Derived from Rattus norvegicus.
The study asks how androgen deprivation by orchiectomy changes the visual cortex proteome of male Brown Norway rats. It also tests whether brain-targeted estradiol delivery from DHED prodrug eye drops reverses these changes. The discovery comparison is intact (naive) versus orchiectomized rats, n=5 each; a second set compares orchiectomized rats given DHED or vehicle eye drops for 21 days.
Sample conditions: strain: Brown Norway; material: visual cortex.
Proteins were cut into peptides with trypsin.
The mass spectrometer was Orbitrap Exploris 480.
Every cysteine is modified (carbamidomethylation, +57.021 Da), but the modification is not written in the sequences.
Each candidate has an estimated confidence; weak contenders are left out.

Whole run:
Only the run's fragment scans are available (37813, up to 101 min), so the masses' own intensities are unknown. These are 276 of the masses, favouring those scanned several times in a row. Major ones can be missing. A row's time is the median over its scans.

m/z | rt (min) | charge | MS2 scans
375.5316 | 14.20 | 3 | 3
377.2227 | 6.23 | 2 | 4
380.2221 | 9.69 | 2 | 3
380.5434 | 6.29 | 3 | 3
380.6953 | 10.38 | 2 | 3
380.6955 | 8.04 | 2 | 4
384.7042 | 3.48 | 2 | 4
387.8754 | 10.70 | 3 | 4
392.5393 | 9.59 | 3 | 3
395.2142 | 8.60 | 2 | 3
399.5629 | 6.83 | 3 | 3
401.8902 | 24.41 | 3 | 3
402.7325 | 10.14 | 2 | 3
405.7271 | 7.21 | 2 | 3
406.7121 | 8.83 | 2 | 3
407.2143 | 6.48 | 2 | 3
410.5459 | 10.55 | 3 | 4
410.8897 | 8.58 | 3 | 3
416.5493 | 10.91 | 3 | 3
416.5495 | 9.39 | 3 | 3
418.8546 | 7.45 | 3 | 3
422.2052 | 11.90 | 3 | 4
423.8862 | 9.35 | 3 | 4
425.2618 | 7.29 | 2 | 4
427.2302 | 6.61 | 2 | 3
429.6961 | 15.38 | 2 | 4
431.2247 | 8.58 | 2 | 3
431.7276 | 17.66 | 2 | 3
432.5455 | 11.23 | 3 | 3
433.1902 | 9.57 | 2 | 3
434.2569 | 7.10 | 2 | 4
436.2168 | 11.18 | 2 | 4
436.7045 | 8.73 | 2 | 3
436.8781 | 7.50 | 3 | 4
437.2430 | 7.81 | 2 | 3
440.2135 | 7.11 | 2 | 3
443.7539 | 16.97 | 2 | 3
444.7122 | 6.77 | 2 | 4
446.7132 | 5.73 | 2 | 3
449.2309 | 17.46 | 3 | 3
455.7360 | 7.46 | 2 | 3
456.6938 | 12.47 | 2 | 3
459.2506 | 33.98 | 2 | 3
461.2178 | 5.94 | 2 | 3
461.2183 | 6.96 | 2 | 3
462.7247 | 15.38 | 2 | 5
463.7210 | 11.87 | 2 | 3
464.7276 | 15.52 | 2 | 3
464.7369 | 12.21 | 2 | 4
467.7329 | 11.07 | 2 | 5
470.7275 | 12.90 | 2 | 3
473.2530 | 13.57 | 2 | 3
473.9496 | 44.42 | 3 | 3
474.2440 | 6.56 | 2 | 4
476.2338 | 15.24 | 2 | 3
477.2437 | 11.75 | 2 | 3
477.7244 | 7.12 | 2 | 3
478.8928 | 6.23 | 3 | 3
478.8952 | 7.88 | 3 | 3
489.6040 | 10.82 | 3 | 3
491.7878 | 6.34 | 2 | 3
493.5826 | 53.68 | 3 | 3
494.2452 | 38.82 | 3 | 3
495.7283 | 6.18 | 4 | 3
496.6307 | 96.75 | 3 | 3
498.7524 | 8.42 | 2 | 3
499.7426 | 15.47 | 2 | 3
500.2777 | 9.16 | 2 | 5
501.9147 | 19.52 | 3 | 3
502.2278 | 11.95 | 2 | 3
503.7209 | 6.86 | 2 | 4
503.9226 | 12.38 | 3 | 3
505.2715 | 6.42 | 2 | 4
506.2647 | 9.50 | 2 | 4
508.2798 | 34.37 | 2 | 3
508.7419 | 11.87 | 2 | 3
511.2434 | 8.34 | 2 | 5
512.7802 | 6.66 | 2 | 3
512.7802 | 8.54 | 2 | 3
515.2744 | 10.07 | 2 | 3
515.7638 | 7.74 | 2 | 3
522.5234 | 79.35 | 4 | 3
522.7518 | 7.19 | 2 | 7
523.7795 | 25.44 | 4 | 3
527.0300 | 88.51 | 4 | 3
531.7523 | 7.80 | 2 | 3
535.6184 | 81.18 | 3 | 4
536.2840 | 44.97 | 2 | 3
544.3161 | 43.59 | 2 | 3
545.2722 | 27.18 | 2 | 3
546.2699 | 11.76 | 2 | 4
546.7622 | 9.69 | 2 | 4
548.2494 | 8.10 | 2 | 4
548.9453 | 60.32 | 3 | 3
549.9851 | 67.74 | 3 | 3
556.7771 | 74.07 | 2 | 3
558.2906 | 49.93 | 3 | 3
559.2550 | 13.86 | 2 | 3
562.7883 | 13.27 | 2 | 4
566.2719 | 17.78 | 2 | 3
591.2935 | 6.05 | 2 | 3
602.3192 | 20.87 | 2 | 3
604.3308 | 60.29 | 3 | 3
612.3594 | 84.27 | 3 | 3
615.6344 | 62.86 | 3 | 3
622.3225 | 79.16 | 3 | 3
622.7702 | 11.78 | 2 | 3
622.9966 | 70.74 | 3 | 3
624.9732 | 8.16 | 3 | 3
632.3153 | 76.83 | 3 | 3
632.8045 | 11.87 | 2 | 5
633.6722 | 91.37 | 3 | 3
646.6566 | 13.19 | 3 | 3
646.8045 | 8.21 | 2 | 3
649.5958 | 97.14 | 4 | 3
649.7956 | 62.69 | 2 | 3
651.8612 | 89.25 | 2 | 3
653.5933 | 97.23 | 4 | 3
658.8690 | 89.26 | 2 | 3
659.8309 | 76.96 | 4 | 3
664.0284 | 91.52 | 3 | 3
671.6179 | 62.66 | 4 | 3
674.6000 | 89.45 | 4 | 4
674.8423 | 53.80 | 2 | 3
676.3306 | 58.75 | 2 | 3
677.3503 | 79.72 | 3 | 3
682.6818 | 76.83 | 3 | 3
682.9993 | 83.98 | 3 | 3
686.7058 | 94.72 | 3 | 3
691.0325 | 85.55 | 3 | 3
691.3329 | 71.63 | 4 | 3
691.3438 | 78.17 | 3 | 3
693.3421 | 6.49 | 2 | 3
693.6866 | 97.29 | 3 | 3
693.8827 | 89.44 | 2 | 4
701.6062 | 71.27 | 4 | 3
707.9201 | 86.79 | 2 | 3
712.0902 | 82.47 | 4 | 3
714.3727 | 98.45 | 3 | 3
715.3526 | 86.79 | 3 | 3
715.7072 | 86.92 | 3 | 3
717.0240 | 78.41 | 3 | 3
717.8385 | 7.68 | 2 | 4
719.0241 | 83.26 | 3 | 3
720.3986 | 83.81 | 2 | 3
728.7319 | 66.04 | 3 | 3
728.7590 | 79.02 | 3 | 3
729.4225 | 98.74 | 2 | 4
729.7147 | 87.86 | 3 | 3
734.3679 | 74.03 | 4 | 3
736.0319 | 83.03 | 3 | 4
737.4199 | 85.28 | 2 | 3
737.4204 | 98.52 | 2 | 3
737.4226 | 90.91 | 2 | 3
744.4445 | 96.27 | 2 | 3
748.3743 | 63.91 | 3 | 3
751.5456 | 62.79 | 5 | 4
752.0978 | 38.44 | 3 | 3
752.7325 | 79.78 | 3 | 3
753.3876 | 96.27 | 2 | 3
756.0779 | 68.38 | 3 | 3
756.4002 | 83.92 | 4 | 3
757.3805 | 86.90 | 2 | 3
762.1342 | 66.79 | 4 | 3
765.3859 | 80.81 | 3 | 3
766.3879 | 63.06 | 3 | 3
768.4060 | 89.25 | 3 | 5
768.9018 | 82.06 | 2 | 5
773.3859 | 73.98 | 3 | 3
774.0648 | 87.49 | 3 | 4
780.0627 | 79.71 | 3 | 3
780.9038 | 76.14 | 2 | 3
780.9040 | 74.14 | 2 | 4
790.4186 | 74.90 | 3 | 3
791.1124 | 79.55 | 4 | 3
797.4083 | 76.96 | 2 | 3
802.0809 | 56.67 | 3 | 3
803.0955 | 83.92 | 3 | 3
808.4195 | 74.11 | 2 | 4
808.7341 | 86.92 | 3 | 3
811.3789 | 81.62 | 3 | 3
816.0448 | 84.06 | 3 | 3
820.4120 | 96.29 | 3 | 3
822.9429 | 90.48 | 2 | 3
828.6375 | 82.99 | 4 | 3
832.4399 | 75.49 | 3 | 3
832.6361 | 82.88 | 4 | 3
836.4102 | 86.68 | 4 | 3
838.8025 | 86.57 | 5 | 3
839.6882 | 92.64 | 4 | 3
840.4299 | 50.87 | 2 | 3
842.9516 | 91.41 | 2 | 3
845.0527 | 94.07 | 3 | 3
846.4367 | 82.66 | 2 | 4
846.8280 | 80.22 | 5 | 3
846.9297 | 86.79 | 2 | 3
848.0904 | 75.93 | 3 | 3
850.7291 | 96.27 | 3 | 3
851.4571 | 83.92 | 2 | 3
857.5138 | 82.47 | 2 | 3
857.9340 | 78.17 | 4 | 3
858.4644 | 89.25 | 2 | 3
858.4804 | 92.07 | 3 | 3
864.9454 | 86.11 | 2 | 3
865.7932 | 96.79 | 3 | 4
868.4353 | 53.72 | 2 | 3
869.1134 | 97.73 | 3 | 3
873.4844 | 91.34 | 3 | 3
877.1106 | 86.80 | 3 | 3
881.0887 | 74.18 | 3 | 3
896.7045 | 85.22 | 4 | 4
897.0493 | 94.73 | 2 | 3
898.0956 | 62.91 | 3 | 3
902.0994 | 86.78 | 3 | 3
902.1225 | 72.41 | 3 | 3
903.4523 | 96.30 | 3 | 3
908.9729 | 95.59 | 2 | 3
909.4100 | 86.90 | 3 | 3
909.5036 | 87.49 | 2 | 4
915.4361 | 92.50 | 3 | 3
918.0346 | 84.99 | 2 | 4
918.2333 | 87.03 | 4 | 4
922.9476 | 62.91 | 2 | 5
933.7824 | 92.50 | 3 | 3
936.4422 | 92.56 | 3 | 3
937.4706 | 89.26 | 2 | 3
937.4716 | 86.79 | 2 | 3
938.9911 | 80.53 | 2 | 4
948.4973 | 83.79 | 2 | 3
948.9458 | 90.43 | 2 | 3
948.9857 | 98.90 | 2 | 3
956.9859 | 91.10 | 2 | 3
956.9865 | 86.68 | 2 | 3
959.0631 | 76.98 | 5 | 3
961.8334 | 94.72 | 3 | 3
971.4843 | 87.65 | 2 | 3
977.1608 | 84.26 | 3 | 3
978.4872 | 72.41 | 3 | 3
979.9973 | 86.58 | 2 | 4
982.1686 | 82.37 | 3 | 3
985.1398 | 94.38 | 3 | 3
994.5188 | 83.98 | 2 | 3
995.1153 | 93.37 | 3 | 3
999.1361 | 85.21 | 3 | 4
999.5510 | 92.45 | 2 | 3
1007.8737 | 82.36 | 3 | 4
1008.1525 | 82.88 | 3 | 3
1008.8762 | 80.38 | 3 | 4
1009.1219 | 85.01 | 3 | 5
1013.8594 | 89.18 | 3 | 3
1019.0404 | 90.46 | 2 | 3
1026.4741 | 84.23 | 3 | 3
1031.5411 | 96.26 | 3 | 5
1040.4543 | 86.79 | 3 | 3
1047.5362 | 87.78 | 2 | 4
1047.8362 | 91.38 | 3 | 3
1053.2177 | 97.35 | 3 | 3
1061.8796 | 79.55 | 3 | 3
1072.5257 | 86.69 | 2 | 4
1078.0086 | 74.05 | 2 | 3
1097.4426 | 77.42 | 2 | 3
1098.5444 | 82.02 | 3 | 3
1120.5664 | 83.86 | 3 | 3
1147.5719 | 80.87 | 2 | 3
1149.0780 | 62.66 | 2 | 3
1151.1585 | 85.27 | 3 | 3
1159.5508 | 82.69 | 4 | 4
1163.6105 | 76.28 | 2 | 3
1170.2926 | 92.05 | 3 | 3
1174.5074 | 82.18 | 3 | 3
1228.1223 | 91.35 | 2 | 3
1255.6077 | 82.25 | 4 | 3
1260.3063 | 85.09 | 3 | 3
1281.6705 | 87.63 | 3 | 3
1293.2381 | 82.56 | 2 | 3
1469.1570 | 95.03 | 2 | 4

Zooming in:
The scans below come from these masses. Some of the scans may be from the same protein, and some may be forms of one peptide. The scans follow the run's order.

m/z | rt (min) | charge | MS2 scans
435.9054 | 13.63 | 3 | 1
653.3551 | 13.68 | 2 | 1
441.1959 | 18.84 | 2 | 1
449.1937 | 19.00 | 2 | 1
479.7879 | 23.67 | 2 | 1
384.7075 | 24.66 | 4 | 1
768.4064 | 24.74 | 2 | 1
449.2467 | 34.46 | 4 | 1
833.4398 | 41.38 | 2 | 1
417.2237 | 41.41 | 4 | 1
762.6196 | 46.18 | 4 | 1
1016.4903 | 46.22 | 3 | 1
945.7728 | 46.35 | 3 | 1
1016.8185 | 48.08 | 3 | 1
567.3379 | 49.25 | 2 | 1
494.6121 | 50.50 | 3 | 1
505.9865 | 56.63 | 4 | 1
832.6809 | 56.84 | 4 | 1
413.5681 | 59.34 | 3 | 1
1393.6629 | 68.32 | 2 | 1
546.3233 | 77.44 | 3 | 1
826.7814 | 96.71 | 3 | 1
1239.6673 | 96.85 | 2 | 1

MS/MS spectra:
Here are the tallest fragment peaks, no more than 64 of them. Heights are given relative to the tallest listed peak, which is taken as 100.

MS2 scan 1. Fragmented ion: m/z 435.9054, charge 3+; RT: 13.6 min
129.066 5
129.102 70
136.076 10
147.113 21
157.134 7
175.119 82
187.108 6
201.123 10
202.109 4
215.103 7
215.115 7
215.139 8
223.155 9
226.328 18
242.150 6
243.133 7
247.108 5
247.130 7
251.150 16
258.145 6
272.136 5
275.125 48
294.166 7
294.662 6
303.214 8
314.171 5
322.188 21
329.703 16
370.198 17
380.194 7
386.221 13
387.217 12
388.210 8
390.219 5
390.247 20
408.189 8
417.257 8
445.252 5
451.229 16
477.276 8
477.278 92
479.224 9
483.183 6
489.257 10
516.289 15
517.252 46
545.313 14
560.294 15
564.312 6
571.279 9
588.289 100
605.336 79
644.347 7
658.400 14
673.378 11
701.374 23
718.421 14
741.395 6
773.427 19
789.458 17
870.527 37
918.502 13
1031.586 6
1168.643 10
First choice: HHLEALQSSKR (0.99)
Peak identities: 175.119 y1 | 303.214 y2 | 390.247 y3 | 477.278 y4 | 605.336 y5 | 718.421 y6 | 789.458 y7 | 918.502 y8 | 1031.586 y9 | 1168.643 y10 | 390.219 y10+++ | 275.125 b2 | 388.210 b3 | 517.252 b4 | 588.289 b5 | 701.374 b6 | 294.166 y5-H2O++ | 294.662 y5-NH3++ | 370.198 b3-H2O | 247.130 a2 | 489.257 a4 | 560.294 a5 | 673.378 a6 | 215.139 internal LE-CO | 223.155 internal HL-CO | 242.150 internal LQ | 243.133 internal LE | 251.150 internal HL | 314.171 internal LEA | 380.194 internal HLE | 451.229 internal HLEA

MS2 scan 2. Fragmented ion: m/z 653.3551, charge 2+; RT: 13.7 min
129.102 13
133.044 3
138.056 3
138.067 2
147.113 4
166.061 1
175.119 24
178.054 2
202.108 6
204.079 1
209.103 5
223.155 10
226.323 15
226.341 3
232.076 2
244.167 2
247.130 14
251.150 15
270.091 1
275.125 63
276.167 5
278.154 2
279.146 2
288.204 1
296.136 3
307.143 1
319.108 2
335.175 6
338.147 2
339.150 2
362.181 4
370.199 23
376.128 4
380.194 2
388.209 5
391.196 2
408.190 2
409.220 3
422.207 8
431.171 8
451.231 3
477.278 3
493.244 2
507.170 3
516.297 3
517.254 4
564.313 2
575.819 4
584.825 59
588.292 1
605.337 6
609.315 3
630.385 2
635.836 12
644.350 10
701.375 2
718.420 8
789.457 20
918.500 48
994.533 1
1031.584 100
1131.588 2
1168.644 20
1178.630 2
The same neutral mass as scan 1, at another charge and at about the same time. The peaks in common include that scan's y1, y4, y5, y6, y7, y8, y9 and y10.
First choice: HHLEALQSSKR (0.99)
Peak identities: 175.119 y1 | 477.278 y4 | 605.337 y5 | 718.420 y6 | 789.457 y7 | 918.500 y8 | 1031.584 y9 | 516.297 y9++ | 1168.644 y10 | 584.825 y10++ | 275.125 b2 | 388.209 b3 | 517.254 b4 | 588.292 b5 | 701.375 b6 | 1131.588 b10 | 575.819 y10-H2O++ | 370.199 b3-H2O | 493.244 b9-H2O++ | 247.130 a2 | 644.350 prec-H2O++ | 223.155 internal HL-CO | 251.150 internal HL | 362.181 internal HLE-H2O | 380.194 internal HLE | 451.231 internal HLEA

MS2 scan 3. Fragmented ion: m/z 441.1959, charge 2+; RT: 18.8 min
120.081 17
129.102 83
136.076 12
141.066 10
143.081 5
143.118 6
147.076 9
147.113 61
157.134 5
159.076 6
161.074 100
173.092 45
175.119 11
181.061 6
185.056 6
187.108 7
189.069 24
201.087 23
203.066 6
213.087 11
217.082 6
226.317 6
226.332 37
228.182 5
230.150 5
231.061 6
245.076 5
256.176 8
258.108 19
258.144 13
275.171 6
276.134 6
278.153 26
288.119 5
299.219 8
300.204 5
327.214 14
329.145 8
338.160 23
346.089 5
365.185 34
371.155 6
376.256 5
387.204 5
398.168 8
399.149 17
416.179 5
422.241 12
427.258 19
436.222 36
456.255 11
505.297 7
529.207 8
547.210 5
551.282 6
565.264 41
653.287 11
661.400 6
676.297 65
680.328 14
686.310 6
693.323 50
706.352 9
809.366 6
First choice: GMQEASMK (0.99)
Peak identities: 147.113 y1 | 278.153 y2 | 365.185 y3 | 436.222 y4 | 565.264 y5 | 693.323 y6 | 189.069 b2 | 129.102 y1-H2O | 676.297 y6-NH3 | 338.160 y6-H2O++ | 161.074 a2 | 141.066 internal AS-H2O | 159.076 internal AS | 258.108 internal QE | 288.119 internal EAS | 329.145 internal QEA | 416.179 internal QEAS
Further peaks fit a co-eluting peptide: AEEEFQK (2+), giving 201.087 b2 | 275.171 y2 | 422.241 y3 | 551.282 y4 | 680.328 y5 | 809.366 y6

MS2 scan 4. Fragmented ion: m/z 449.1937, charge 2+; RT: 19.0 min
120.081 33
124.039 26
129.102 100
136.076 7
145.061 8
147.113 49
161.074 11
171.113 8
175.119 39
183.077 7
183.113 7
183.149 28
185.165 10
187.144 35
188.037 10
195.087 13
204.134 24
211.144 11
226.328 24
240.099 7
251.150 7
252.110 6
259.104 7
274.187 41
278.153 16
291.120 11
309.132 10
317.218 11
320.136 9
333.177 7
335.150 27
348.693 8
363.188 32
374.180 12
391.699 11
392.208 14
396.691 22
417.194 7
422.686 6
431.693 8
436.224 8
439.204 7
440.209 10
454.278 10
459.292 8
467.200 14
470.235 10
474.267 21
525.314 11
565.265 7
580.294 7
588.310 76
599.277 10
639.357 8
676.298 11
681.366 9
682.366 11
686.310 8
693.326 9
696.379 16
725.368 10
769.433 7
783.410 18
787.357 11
Compared with scan 3, the neutral mass is about 16.00 Da heavier. Recurring here: that scan's y1, y2, y4, y5 and y6.
First choice: GM[Oxidation]QEASMK (0.90)
Peak identities: 147.113 y1 | 278.153 y2 | 436.224 y4 | 565.265 y5 | 693.326 y6 | 129.102 y1-H2O | 676.298 y6-NH3 | 417.194 prec-CH4SO++
Further peaks fit a co-eluting peptide: KAPIFTSEHGEK (3+), giving 333.177 y3 | 470.235 y4 | 599.277 y5 | 686.310 y6 | 787.357 y7

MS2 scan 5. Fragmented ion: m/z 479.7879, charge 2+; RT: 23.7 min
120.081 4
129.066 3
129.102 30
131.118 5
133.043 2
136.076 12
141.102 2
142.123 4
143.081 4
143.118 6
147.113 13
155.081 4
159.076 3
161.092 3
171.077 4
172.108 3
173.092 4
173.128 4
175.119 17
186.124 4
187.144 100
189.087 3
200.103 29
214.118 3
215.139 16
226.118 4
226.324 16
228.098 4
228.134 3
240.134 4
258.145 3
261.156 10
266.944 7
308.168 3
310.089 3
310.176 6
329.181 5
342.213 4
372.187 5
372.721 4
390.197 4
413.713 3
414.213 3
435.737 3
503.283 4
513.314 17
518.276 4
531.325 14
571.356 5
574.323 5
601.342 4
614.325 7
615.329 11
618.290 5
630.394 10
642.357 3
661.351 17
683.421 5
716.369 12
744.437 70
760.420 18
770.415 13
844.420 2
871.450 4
First choice: TINVIRDK (0.90)
Peak identities: 147.113 y1 | 531.325 y4 | 630.394 y5 | 744.437 y6 | 372.721 y6++ | 215.139 b2 | 329.181 b3 | 129.102 y1-H2O | 513.314 y4-H2O | 187.144 a2 | 186.124 internal NV-CO | 214.118 internal NV | 228.134 internal IN
Further peaks fit a co-eluting peptide: AQVSALENK (2+), giving 200.103 b2 | 261.156 y2 | 390.197 y3 | 503.283 y4 | 574.323 y5 | 661.351 y6 | 760.420 y7

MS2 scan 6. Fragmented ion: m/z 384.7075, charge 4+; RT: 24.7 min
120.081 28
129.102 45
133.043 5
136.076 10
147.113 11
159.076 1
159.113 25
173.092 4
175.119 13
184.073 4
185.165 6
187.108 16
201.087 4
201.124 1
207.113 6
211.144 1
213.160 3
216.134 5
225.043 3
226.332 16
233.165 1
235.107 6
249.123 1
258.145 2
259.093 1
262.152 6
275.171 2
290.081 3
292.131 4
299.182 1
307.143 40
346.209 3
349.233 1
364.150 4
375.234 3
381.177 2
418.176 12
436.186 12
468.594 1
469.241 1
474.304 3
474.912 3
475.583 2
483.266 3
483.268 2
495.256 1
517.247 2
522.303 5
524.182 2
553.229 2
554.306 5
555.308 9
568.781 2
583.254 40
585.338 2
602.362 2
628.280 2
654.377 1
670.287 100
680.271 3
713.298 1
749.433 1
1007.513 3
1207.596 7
First choice: ISKAEEEFQKAQK (0.90)
Peak identities: 147.113 y1 | 275.171 y2 | 346.209 y3 | 474.304 y4 | 602.362 y5 | 749.433 y6 | 1007.513 y8 | 568.781 y9++ | 1207.596 y10 | 474.912 y12+++ | 201.124 b2 | 129.102 y1-H2O | 258.145 y2-NH3 | 585.338 y5-NH3 | 495.256 y8-H2O++ | 120.081 immonium F

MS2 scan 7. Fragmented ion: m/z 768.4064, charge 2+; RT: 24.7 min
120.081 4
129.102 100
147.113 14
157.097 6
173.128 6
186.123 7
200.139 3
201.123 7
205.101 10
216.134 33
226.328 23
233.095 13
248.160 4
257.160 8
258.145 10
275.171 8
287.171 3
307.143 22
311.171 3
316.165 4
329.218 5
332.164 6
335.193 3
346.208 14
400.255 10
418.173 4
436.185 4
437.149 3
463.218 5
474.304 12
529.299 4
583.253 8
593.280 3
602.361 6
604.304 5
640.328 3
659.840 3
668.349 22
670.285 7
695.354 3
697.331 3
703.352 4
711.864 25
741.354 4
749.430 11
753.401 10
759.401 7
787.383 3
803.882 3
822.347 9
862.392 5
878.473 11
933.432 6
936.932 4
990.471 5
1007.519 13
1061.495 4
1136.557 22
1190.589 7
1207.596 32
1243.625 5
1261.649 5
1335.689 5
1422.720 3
The same neutral mass as scan 6, in a different charge state and at about the same time. Shared peaks include scan 6's y1, y2, y3, y4, y5, y6, y8 and y10.
First choice: ISKAEEEFQKAQK (0.99)
Peak identities: 147.113 y1 | 275.171 y2 | 346.208 y3 | 474.304 y4 | 602.361 y5 | 749.430 y6 | 878.473 y7 | 1007.519 y8 | 1136.557 y9 | 1207.596 y10 | 604.304 y10++ | 1335.689 y11 | 668.349 y11++ | 1422.720 y12 | 711.864 y12++ | 201.123 b2 | 329.218 b3 | 400.255 b4 | 529.299 b5 | 787.383 b7 | 1261.649 b11 | 695.354 b12++ | 129.102 y1-H2O | 257.160 y2-H2O | 258.145 y2-NH3 | 659.840 y11-NH3++ | 703.352 y12-NH3++ | 640.328 b6-H2O | 1243.625 b11-H2O | 173.128 a2 | 759.401 prec-H2O++ | 200.139 internal KA | 216.134 internal SK | 287.171 internal SKA | 120.081 immonium F

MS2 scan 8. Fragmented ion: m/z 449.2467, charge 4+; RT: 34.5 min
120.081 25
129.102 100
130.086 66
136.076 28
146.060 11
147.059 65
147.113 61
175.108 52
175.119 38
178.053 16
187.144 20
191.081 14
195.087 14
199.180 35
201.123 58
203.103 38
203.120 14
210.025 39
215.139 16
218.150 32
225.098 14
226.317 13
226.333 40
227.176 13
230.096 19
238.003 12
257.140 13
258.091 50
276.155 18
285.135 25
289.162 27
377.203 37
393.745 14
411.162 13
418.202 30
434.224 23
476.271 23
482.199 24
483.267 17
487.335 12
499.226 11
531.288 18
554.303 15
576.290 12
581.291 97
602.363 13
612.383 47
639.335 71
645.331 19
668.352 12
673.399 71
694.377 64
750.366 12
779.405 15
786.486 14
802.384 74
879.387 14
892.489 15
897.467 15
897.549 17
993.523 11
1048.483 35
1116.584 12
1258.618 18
First choice: KHVLSGTLGVPEHTYR (0.60); none of these (0.40)
Peak identities: 175.119 y1 | 576.290 y4 | 802.384 y6 | 136.076 immonium Y

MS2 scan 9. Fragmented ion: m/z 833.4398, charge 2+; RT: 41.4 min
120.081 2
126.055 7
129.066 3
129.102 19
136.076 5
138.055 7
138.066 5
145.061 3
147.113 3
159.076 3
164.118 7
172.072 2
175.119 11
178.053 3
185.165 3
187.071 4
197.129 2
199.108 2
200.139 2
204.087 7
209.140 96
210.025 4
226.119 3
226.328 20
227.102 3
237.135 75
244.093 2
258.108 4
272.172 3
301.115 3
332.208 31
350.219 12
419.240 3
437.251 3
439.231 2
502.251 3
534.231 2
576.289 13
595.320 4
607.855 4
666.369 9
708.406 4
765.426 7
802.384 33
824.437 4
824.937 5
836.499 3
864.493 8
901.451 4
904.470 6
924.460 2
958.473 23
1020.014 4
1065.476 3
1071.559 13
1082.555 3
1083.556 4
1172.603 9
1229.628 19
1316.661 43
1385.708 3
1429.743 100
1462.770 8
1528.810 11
First choice: HVLSGTLGVPEHTYR (0.99)
Peak identities: 175.119 y1 | 439.231 y3 | 576.289 y4 | 802.384 y6 | 901.451 y7 | 958.473 y8 | 1071.559 y9 | 1172.603 y10 | 1229.628 y11 | 1316.661 y12 | 1429.743 y13 | 1528.810 y14 | 237.135 b2 | 350.219 b3 | 437.251 b4 | 595.320 b6 | 708.406 b7 | 765.426 b8 | 864.493 b9 | 332.208 b3-H2O | 419.240 b4-H2O | 209.140 a2 | 836.499 a9 | 824.437 prec-H2O++ | 145.061 internal SG | 159.076 internal GT | 197.129 internal VP | 199.108 internal PE-CO | 227.102 internal PE | 136.076 immonium Y | 824.937 prec-H2O++ isotope

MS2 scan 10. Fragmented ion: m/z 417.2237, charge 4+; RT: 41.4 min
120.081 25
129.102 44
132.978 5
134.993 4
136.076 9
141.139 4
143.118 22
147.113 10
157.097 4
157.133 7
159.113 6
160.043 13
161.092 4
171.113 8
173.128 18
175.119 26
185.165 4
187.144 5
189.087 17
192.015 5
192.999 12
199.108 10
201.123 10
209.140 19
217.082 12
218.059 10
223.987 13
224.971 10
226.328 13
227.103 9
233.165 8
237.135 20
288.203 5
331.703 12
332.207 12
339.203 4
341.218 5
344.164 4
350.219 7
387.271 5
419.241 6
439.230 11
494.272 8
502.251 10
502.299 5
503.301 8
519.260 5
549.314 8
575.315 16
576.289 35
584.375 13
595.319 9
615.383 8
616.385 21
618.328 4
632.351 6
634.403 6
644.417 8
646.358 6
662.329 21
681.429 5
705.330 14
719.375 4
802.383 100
The same neutral mass as scan 9, in a different charge state and at about the same time. The peaks in common include that scan's b2, b3, b6, y1, y3, y4 and y6.
First choice: HVLSGTLGVPEHTYR (0.99)
Peak identities: 175.119 y1 | 439.230 y3 | 576.289 y4 | 705.330 y5 | 802.383 y6 | 237.135 b2 | 350.219 b3 | 494.272 b5 | 595.319 b6 | 344.164 y5-H2O++ | 332.207 b3-H2O | 419.241 b4-H2O | 209.140 a2 | 136.076 immonium Y

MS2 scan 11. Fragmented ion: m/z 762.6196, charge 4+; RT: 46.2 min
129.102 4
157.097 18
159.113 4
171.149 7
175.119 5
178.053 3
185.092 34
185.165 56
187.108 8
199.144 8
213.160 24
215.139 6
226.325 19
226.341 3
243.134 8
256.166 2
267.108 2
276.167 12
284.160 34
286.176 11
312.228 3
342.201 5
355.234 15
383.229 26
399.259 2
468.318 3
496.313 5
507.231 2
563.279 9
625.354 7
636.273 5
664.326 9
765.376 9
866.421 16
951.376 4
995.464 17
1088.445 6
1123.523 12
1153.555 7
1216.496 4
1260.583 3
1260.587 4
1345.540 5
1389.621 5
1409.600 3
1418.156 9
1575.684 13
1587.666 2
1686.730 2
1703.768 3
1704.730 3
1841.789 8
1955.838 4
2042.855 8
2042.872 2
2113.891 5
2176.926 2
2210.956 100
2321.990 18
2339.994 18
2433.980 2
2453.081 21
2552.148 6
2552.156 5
First choice: VIPSVVIEPASNHEGEEHQETTTGTETR (0.99)
Peak identities: 175.119 y1 | 276.167 y2 | 563.279 y5 | 664.326 y6 | 765.376 y7 | 866.421 y8 | 995.464 y9 | 1123.523 y10 | 1260.583 y11 | 1389.621 y12 | 1575.684 y14 | 1704.730 y15 | 1841.789 y16 | 1955.838 y17 | 2042.872 y18 | 2113.891 y19 | 2210.956 y20 | 2339.994 y21 | 2453.081 y22 | 2552.148 y23 | 1418.156 y26++ | 213.160 b2 | 496.313 b5 | 1686.730 y15-H2O | 2321.990 y21-H2O | 185.165 a2 | 468.318 a5 | 157.097 internal PS-CO | 159.113 internal SV-CO | 171.149 internal VV-CO | 185.092 internal PS | 187.108 internal SV | 199.144 internal VV | 215.139 internal IE-CO | 243.134 internal IE | 267.108 internal HE | 284.160 internal PSV | 286.176 internal SVV | 312.228 internal VVI | 342.201 internal VIE | 383.229 internal PSVV | 399.259 internal SVVI | 507.231 internal PASNH | 625.354 internal PSVVIE | 636.273 internal PASNHE

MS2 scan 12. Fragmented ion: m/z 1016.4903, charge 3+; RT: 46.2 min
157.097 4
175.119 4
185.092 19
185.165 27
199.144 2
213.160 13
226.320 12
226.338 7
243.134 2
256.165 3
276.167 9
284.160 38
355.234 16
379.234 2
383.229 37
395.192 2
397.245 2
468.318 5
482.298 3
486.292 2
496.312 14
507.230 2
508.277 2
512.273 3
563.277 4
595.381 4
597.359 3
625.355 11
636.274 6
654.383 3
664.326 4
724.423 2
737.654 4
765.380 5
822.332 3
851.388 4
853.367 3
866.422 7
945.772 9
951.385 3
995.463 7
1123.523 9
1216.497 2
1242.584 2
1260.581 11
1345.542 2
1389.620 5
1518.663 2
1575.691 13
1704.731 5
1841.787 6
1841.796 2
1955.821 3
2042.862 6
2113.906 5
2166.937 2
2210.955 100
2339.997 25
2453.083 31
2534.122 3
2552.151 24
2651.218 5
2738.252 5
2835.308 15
Same neutral mass as scan 11, in a different charge state and at about the same time. Shared peaks include scan 11's y16, y17, y18, y19, y20, y21, y22 and y23.
First choice: VIPSVVIEPASNHEGEEHQETTTGTETR (0.99)
Peak identities: 175.119 y1 | 276.167 y2 | 563.277 y5 | 664.326 y6 | 765.380 y7 | 866.422 y8 | 995.463 y9 | 1123.523 y10 | 1260.581 y11 | 1389.620 y12 | 1518.663 y13 | 1575.691 y14 | 1704.731 y15 | 1841.787 y16 | 1955.821 y17 | 2042.862 y18 | 2113.906 y19 | 2210.955 y20 | 2339.997 y21 | 2453.083 y22 | 2552.151 y23 | 2651.218 y24 | 2738.252 y25 | 2835.308 y26 | 945.772 y26+++ | 213.160 b2 | 397.245 b4 | 496.312 b5 | 595.381 b6 | 2534.122 y23-H2O | 379.234 b4-H2O | 185.165 a2 | 468.318 a5 | 157.097 internal PS-CO | 185.092 internal PS | 199.144 internal VV | 243.134 internal IE | 284.160 internal PSV | 383.229 internal PSVV | 507.230 internal PASNH | 625.355 internal PSVVIE | 636.274 internal PASNHE

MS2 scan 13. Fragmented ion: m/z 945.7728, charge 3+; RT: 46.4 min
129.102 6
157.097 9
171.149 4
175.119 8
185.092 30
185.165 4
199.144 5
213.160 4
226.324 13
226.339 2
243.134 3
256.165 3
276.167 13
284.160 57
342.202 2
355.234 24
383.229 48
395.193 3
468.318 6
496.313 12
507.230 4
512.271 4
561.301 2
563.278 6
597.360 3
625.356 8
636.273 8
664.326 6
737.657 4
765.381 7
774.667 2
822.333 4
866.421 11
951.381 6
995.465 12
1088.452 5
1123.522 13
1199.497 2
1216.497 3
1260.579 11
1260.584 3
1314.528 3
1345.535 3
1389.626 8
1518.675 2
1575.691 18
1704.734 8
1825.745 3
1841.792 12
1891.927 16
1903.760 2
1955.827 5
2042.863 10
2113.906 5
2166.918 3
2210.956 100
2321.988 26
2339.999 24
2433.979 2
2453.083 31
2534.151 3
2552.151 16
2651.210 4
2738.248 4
Against scan 12, the neutral mass is about 212.15 Da lighter. Recurring here: that scan's y18, y19, y20, y21, y22, y23, y24 and y25. Shifted by that mass: that scan's b4 to 185.092 (b2 here), b5 to 284.160 (b3 here), b6 to 383.229 (b4 here).
First choice: PSVVIEPASNHEGEEHQETTTGTETR (0.99)
Peak identities: 175.119 y1 | 276.167 y2 | 563.278 y5 | 664.326 y6 | 765.381 y7 | 866.421 y8 | 995.465 y9 | 1123.522 y10 | 1260.584 y11 | 1389.626 y12 | 1518.675 y13 | 1575.691 y14 | 1704.734 y15 | 1841.792 y16 | 1955.827 y17 | 2042.863 y18 | 2113.906 y19 | 2210.956 y20 | 2339.999 y21 | 2453.083 y22 | 2552.151 y23 | 2651.210 y24 | 2738.248 y25 | 185.092 b2 | 284.160 b3 | 383.229 b4 | 496.313 b5 | 625.356 b6 | 2321.988 y21-H2O | 2534.151 y23-H2O | 157.097 a2 | 256.165 a3 | 355.234 a4 | 468.318 a5 | 597.360 a6 | 171.149 internal VV-CO | 185.165 internal VI-CO | 199.144 internal VV | 213.160 internal VI | 243.134 internal IE | 342.202 internal VIE | 507.230 internal PASNH | 636.273 internal PASNHE

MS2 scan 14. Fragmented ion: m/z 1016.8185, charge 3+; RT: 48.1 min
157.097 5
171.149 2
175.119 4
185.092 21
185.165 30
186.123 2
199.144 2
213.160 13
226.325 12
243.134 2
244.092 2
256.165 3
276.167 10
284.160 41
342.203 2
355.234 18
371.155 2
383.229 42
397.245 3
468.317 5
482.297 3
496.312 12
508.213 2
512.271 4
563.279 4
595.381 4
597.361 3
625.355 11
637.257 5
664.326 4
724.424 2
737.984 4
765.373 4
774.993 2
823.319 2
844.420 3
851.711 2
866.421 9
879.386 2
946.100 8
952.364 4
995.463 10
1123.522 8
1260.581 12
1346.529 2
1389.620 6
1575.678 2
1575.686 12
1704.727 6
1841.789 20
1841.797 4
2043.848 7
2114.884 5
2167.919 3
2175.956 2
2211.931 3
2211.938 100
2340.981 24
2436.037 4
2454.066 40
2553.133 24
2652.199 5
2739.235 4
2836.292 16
Relative to scan 11, this peptide measures about 0.98 Da heavier. Recurring here: that scan's y8, y9, y10, y11, y12, y14, y15 and y16. Moved by the same mass: that scan's y18 to 2043.848, y19 to 2114.884, y20 to 2211.938, y21 to 2340.981, y22 to 2454.066.
First choice: VIPSVVIEPASN[Deamidated]HEGEEHQETTTGTETR (0.95)
Peak identities: 175.119 y1 | 276.167 y2 | 563.279 y5 | 664.326 y6 | 765.373 y7 | 866.421 y8 | 995.463 y9 | 1123.522 y10 | 1260.581 y11 | 1389.620 y12 | 1575.686 y14 | 1704.727 y15 | 1841.789 y16 | 2043.848 y18 | 2114.884 y19 | 2211.938 y20 | 2340.981 y21 | 2454.066 y22 | 2553.133 y23 | 2652.199 y24 | 2739.235 y25 | 2836.292 y26 | 946.100 y26+++ | 213.160 b2 | 397.245 b4 | 496.312 b5 | 595.381 b6 | 2436.037 y22-H2O | 185.165 a2 | 468.317 a5 | 157.097 internal PS-CO | 171.149 internal VV-CO | 185.092 internal PS | 199.144 internal VV | 243.134 internal IE | 284.160 internal PSV | 342.203 internal VIE | 371.155 internal PASN[Deamidated] | 383.229 internal PSVV | 508.213 internal PASN[Deamidated]H | 625.355 internal PSVVIE | 637.257 internal PASN[Deamidated]HE

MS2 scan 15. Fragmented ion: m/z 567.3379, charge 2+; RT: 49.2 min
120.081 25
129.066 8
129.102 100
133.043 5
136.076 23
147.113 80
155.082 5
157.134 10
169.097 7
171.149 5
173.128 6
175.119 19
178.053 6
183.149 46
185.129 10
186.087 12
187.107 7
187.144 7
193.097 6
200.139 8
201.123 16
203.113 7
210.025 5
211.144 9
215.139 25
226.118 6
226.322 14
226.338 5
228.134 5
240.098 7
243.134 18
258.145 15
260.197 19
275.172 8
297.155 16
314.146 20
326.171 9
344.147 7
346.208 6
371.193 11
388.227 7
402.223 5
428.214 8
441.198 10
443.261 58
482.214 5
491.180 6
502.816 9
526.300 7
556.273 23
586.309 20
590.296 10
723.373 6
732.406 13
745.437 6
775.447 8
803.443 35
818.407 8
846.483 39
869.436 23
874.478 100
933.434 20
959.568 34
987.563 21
First choice: ELRGYLAAIK (0.99)
Peak identities: 147.113 y1 | 260.197 y2 | 502.816 y9++ | 243.134 b2 | 732.406 b6 | 803.443 b7 | 402.223 b7++ | 874.478 b8 | 987.563 b9 | 129.102 y1-H2O | 215.139 a2 | 775.447 a7 | 846.483 a8 | 959.568 a9 | 136.076 immonium Y
Further peaks fit a co-eluting peptide: LEQGQPIDDLM[Oxidation]PAQK (3+), giving 275.172 y2 | 346.208 y3 | 371.193 b3 | 428.214 b4 | 443.261 y4 | 556.273 b5 | 590.296 y5 | 818.407 y7 | 933.434 y8

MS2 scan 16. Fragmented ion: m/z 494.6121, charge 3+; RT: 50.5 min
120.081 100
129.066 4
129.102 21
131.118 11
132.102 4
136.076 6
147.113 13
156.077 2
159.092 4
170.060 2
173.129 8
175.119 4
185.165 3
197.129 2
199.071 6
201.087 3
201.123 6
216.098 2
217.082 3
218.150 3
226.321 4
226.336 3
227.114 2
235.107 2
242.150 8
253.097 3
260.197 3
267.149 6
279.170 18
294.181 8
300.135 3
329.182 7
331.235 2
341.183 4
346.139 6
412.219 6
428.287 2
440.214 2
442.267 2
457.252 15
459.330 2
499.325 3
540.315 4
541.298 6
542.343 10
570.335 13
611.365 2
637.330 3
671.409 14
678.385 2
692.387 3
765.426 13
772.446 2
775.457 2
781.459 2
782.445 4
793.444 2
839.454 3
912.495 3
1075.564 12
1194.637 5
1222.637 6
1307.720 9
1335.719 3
First choice: SRVNLFSDRFIK (0.99)
Peak identities: 147.113 y1 | 260.197 y2 | 765.426 y6 | 912.495 y7 | 457.252 b4 | 570.335 b5 | 1075.564 b9 | 1222.637 b10 | 1335.719 b11 | 129.102 y1-H2O | 227.114 b2-NH3 | 542.343 a5 | 1194.637 a10 | 1307.720 a11 | 235.107 internal FS | 120.081 immonium F
Further peaks fit a co-eluting peptide: LQSLQLQPDKAKL (3+), giving 132.102 y1 | 242.150 b2 | 329.182 b3 | 331.235 y3 | 442.267 b4 | 459.330 y4 | 671.409 y6

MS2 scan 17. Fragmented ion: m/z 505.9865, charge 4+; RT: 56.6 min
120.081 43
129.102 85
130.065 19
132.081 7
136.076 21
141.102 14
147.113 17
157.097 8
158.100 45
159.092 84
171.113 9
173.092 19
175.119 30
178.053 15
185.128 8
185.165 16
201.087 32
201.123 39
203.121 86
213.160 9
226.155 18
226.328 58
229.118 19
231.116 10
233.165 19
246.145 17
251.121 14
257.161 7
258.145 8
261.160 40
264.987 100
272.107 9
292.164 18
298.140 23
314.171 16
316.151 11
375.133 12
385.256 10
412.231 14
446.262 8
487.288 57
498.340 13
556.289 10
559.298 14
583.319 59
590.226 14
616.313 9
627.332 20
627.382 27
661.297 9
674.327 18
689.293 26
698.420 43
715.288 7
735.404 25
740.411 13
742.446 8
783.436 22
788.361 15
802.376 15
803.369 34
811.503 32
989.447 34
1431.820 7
First choice: MVGEKCDVLWEDFHQK (0.90)
Peak identities: 147.113 y1 | 412.231 y3 | 559.298 y4 | 674.327 y5 | 803.369 y6 | 989.447 y7 | 231.116 b2 | 129.102 y1-H2O | 257.161 y2-H2O | 258.145 y2-NH3 | 203.121 a2 | 375.133 internal CDV | 120.081 immonium F | 159.092 immonium W
Further peaks fit a co-eluting peptide: AELAELPLR (2+), giving 175.119 y1 | 201.087 b2 | 314.171 b3 | 385.256 y3 | 498.340 y4 | 627.332 b6 | 627.382 y5 | 698.420 y6 | 811.503 y7

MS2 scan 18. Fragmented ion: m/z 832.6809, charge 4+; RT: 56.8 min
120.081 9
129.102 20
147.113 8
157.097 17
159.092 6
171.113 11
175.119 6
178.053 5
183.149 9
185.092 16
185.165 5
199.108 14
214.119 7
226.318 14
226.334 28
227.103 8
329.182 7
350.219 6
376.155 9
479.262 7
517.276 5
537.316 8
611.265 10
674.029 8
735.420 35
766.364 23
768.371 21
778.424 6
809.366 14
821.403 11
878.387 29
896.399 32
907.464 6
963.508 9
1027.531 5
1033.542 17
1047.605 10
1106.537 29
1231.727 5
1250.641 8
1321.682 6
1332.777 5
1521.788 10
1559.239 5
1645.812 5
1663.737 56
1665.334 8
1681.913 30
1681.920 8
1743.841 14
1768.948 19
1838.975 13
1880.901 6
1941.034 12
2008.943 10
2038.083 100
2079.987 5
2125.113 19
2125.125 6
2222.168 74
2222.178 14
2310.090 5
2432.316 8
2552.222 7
First choice: TPSPPEEASPLPSPTASPN[Deamidated]HTLAPASPAPVRPR (0.95)
Peak identities: 175.119 y1 | 1047.605 y10 | 1231.727 y12 | 1332.777 y13 | 735.420 y14++ | 1681.913 y16 | 1768.948 y17 | 1941.034 y19 | 2038.083 y20 | 2125.113 y21 | 2222.168 y22 | 2432.316 y24 | 1521.788 y30++ | 199.108 b2 | 809.366 b8 | 896.399 b9 | 1106.537 b11 | 1743.841 b18 | 878.387 b9-H2O | 171.113 a2 | 157.097 internal PS-CO | 185.092 internal PS | 227.103 internal PE | 611.265 internal PPEEAS

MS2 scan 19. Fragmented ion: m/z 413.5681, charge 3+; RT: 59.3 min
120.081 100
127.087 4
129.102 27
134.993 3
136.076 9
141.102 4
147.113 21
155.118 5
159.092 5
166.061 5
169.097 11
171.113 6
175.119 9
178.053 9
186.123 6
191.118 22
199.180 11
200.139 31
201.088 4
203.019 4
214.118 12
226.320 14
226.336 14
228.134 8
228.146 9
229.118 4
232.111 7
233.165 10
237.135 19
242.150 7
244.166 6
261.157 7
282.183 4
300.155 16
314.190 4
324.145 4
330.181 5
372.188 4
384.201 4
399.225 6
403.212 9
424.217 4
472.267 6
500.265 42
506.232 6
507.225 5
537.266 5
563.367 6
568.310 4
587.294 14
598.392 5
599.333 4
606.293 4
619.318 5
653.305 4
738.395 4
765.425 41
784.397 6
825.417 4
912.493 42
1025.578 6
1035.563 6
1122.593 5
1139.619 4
Compared with scan 16, the neutral mass is about 243.13 Da lighter. Recurring here: that scan's y1, y6 and y7. Shifted by that mass: scan 16's b4 to 214.118 (b2 here).
First choice: VNLFSDRFIK (0.99)
Peak identities: 147.113 y1 | 563.367 y4 | 765.425 y6 | 912.493 y7 | 1025.578 y8 | 1139.619 y9 | 214.118 b2 | 129.102 y1-H2O | 1122.593 y9-NH3 | 186.123 a2 | 120.081 immonium F

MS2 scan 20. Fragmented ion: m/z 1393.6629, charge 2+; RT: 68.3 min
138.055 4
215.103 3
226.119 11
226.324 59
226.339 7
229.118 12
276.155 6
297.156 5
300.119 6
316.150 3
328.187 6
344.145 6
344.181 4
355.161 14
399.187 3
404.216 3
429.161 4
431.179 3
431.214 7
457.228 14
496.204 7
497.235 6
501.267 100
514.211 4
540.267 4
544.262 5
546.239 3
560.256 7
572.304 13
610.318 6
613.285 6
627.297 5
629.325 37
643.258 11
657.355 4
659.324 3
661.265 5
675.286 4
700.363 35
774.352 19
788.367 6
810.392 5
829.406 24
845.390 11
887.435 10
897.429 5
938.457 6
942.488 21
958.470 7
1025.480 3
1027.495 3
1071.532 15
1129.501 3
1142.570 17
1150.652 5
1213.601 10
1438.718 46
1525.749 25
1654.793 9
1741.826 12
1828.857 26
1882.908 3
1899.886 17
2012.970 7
First choice: IDVESTELASSESPQAAELEAGAPQEK (0.99)
Peak identities: 276.155 y2 | 404.216 y3 | 501.267 y4 | 572.304 y5 | 629.325 y6 | 700.363 y7 | 829.406 y8 | 942.488 y9 | 1071.532 y10 | 1142.570 y11 | 1213.601 y12 | 1438.718 y14 | 1525.749 y15 | 1654.793 y16 | 1741.826 y17 | 1828.857 y18 | 1899.886 y19 | 2012.970 y20 | 229.118 b2 | 328.187 b3 | 457.228 b4 | 544.262 b5 | 774.352 b7 | 887.435 b8 | 958.470 b9 | 627.297 b6-H2O | 1027.495 b10-H2O | 215.103 internal DV | 226.119 internal PQ | 297.156 internal PQA | 316.150 internal VES | 344.145 internal DVE | 344.181 internal TEL | 355.161 internal PQE | 431.179 internal DVES | 431.214 internal STEL | 497.235 internal PQAAE | 610.318 internal PQAAEL

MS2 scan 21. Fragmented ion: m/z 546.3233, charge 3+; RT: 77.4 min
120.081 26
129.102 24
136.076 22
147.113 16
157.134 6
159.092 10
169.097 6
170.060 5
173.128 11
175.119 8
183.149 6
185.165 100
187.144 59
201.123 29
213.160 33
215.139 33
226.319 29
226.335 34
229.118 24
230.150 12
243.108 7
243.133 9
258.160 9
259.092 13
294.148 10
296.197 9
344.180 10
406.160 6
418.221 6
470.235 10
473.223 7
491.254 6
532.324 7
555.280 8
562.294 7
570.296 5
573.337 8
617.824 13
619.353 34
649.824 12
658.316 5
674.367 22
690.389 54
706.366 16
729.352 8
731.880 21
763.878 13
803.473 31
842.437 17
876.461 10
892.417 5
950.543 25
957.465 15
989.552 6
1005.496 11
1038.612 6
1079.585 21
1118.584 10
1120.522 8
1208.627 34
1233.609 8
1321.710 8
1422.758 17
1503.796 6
First choice: none found
Part of the spectrum fits: LVTLEEFLASTQRK (3+), giving 147.113 y1 | 213.160 b2 | 532.324 y4 | 619.353 y5 | 690.389 y6 | 803.473 y7 | 950.543 y8 | 1079.585 y9 | 1208.627 y10 | 1321.710 y11 | 1422.758 y12

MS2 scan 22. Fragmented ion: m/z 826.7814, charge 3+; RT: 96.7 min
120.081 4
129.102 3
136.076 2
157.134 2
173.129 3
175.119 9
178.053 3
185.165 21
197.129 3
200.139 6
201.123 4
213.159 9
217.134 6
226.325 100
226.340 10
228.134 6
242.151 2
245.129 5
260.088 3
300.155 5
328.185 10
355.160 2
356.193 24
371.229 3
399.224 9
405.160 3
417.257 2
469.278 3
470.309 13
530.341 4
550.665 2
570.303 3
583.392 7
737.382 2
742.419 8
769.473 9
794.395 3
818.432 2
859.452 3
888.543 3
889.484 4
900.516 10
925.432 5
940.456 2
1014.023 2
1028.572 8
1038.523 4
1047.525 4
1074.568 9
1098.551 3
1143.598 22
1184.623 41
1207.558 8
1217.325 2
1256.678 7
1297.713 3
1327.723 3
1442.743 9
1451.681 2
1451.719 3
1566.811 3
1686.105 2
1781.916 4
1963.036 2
First choice: LVDGSLLTLDTYLGQFPDIKNR (0.90)
Peak identities: 175.119 y1 | 417.257 y3 | 530.341 y4 | 742.419 y6 | 889.484 y7 | 1074.568 y9 | 1566.811 y13 | 213.159 b2 | 328.185 b3 | 1143.598 b21-H2O++ | 185.165 a2 | 260.088 internal DGS | 371.229 internal GSLL | 120.081 immonium F | 136.076 immonium Y
Further peaks fit a co-eluting peptide: TVPFCSTFAAFFTR (2+), giving 201.123 b2 | 570.303 y4 | 1047.525 y9 | 1207.558 y10 | 1451.681 y12

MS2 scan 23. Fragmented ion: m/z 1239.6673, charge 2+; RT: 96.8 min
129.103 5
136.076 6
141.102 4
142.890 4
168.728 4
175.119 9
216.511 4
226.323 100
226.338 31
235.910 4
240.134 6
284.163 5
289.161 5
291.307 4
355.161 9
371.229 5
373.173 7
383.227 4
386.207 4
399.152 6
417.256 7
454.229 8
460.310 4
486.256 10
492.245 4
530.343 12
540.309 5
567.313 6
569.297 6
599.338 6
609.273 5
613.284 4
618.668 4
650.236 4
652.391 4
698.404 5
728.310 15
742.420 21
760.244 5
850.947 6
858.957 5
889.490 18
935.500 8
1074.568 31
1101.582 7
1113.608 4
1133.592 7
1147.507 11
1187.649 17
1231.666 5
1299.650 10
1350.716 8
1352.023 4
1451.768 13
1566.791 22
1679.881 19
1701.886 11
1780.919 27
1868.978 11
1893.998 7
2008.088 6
Same neutral mass as scan 22, at another charge and at about the same time. Recurring here: that scan's y1, y3, y4, y6, y7, y9 and y13.
First choice: LVDGSLLTLDTYLGQFPDIKNR (0.99)
Peak identities: 175.119 y1 | 289.161 y2 | 417.256 y3 | 530.343 y4 | 742.420 y6 | 889.490 y7 | 1074.568 y9 | 1187.649 y10 | 1350.716 y11 | 1451.768 y12 | 1566.791 y13 | 1679.881 y14 | 1780.919 y15 | 1893.998 y16 | 1133.592 y20++ | 698.404 b7 | 454.229 b5-H2O | 567.313 b6-H2O | 371.229 internal GSLL | 373.173 internal DGSL | 136.076 immonium Y

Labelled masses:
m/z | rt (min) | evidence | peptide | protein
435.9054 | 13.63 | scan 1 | HHLEALQSSKR | Amph
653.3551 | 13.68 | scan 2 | HHLEALQSSKR | Amph
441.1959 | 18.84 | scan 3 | GMQEASMK | Amph
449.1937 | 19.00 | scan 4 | GM[Oxidation]QEASMK | Amph
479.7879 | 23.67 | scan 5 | TINVIRDK | Thy1
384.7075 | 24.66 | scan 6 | ISKAEEEFQKAQK | Amph
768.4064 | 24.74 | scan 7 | ISKAEEEFQKAQK | Amph
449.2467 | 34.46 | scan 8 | KHVLSGTLGVPEHTYR (uncertain) | Thy1, if the peptide is right
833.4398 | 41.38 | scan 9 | HVLSGTLGVPEHTYR | Thy1
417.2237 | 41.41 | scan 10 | HVLSGTLGVPEHTYR | Thy1
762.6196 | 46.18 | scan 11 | VIPSVVIEPASNHEGEEHQETTTGTETR | Amph
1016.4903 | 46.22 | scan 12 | VIPSVVIEPASNHEGEEHQETTTGTETR | Amph
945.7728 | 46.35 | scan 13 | PSVVIEPASNHEGEEHQETTTGTETR | Amph
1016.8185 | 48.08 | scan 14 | VIPSVVIEPASN[Deamidated]HEGEEHQETTTGTETR | Amph
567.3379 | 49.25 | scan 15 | ELRGYLAAIK | Amph
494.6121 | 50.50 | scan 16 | SRVNLFSDRFIK | Thy1
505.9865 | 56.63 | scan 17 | MVGEKCDVLWEDFHQK | Amph
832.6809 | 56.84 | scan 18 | TPSPPEEASPLPSPTASPN[Deamidated]HTLAPASPAPVRPR | Amph
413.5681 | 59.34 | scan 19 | VNLFSDRFIK | Thy1
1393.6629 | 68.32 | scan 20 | IDVESTELASSESPQAAELEAGAPQEK | Amph
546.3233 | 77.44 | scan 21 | unknown | -
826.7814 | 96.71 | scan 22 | LVDGSLLTLDTYLGQFPDIKNR | Amph
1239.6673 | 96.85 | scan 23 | LVDGSLLTLDTYLGQFPDIKNR | Amph

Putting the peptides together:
- Scans 1, 2, 3, 4, 6, 7, 11, 12, 13, 14, 15, 17, 18, 20, 22 and 23: 10 peptides of Amphiphysin (Amph, O08838). These scans cover residues 59-76, 97-134, 150-160, 166-178, 260-292 and 502-556 of its 683 residues.
- Scans 5, 9, 10, 16 and 19: 4 peptides of Thy-1 membrane glycoprotein (Thy1, P01830). These scans cover residues 61-87 and 119-126 of its 161 residues. Scan 8 may belong here too.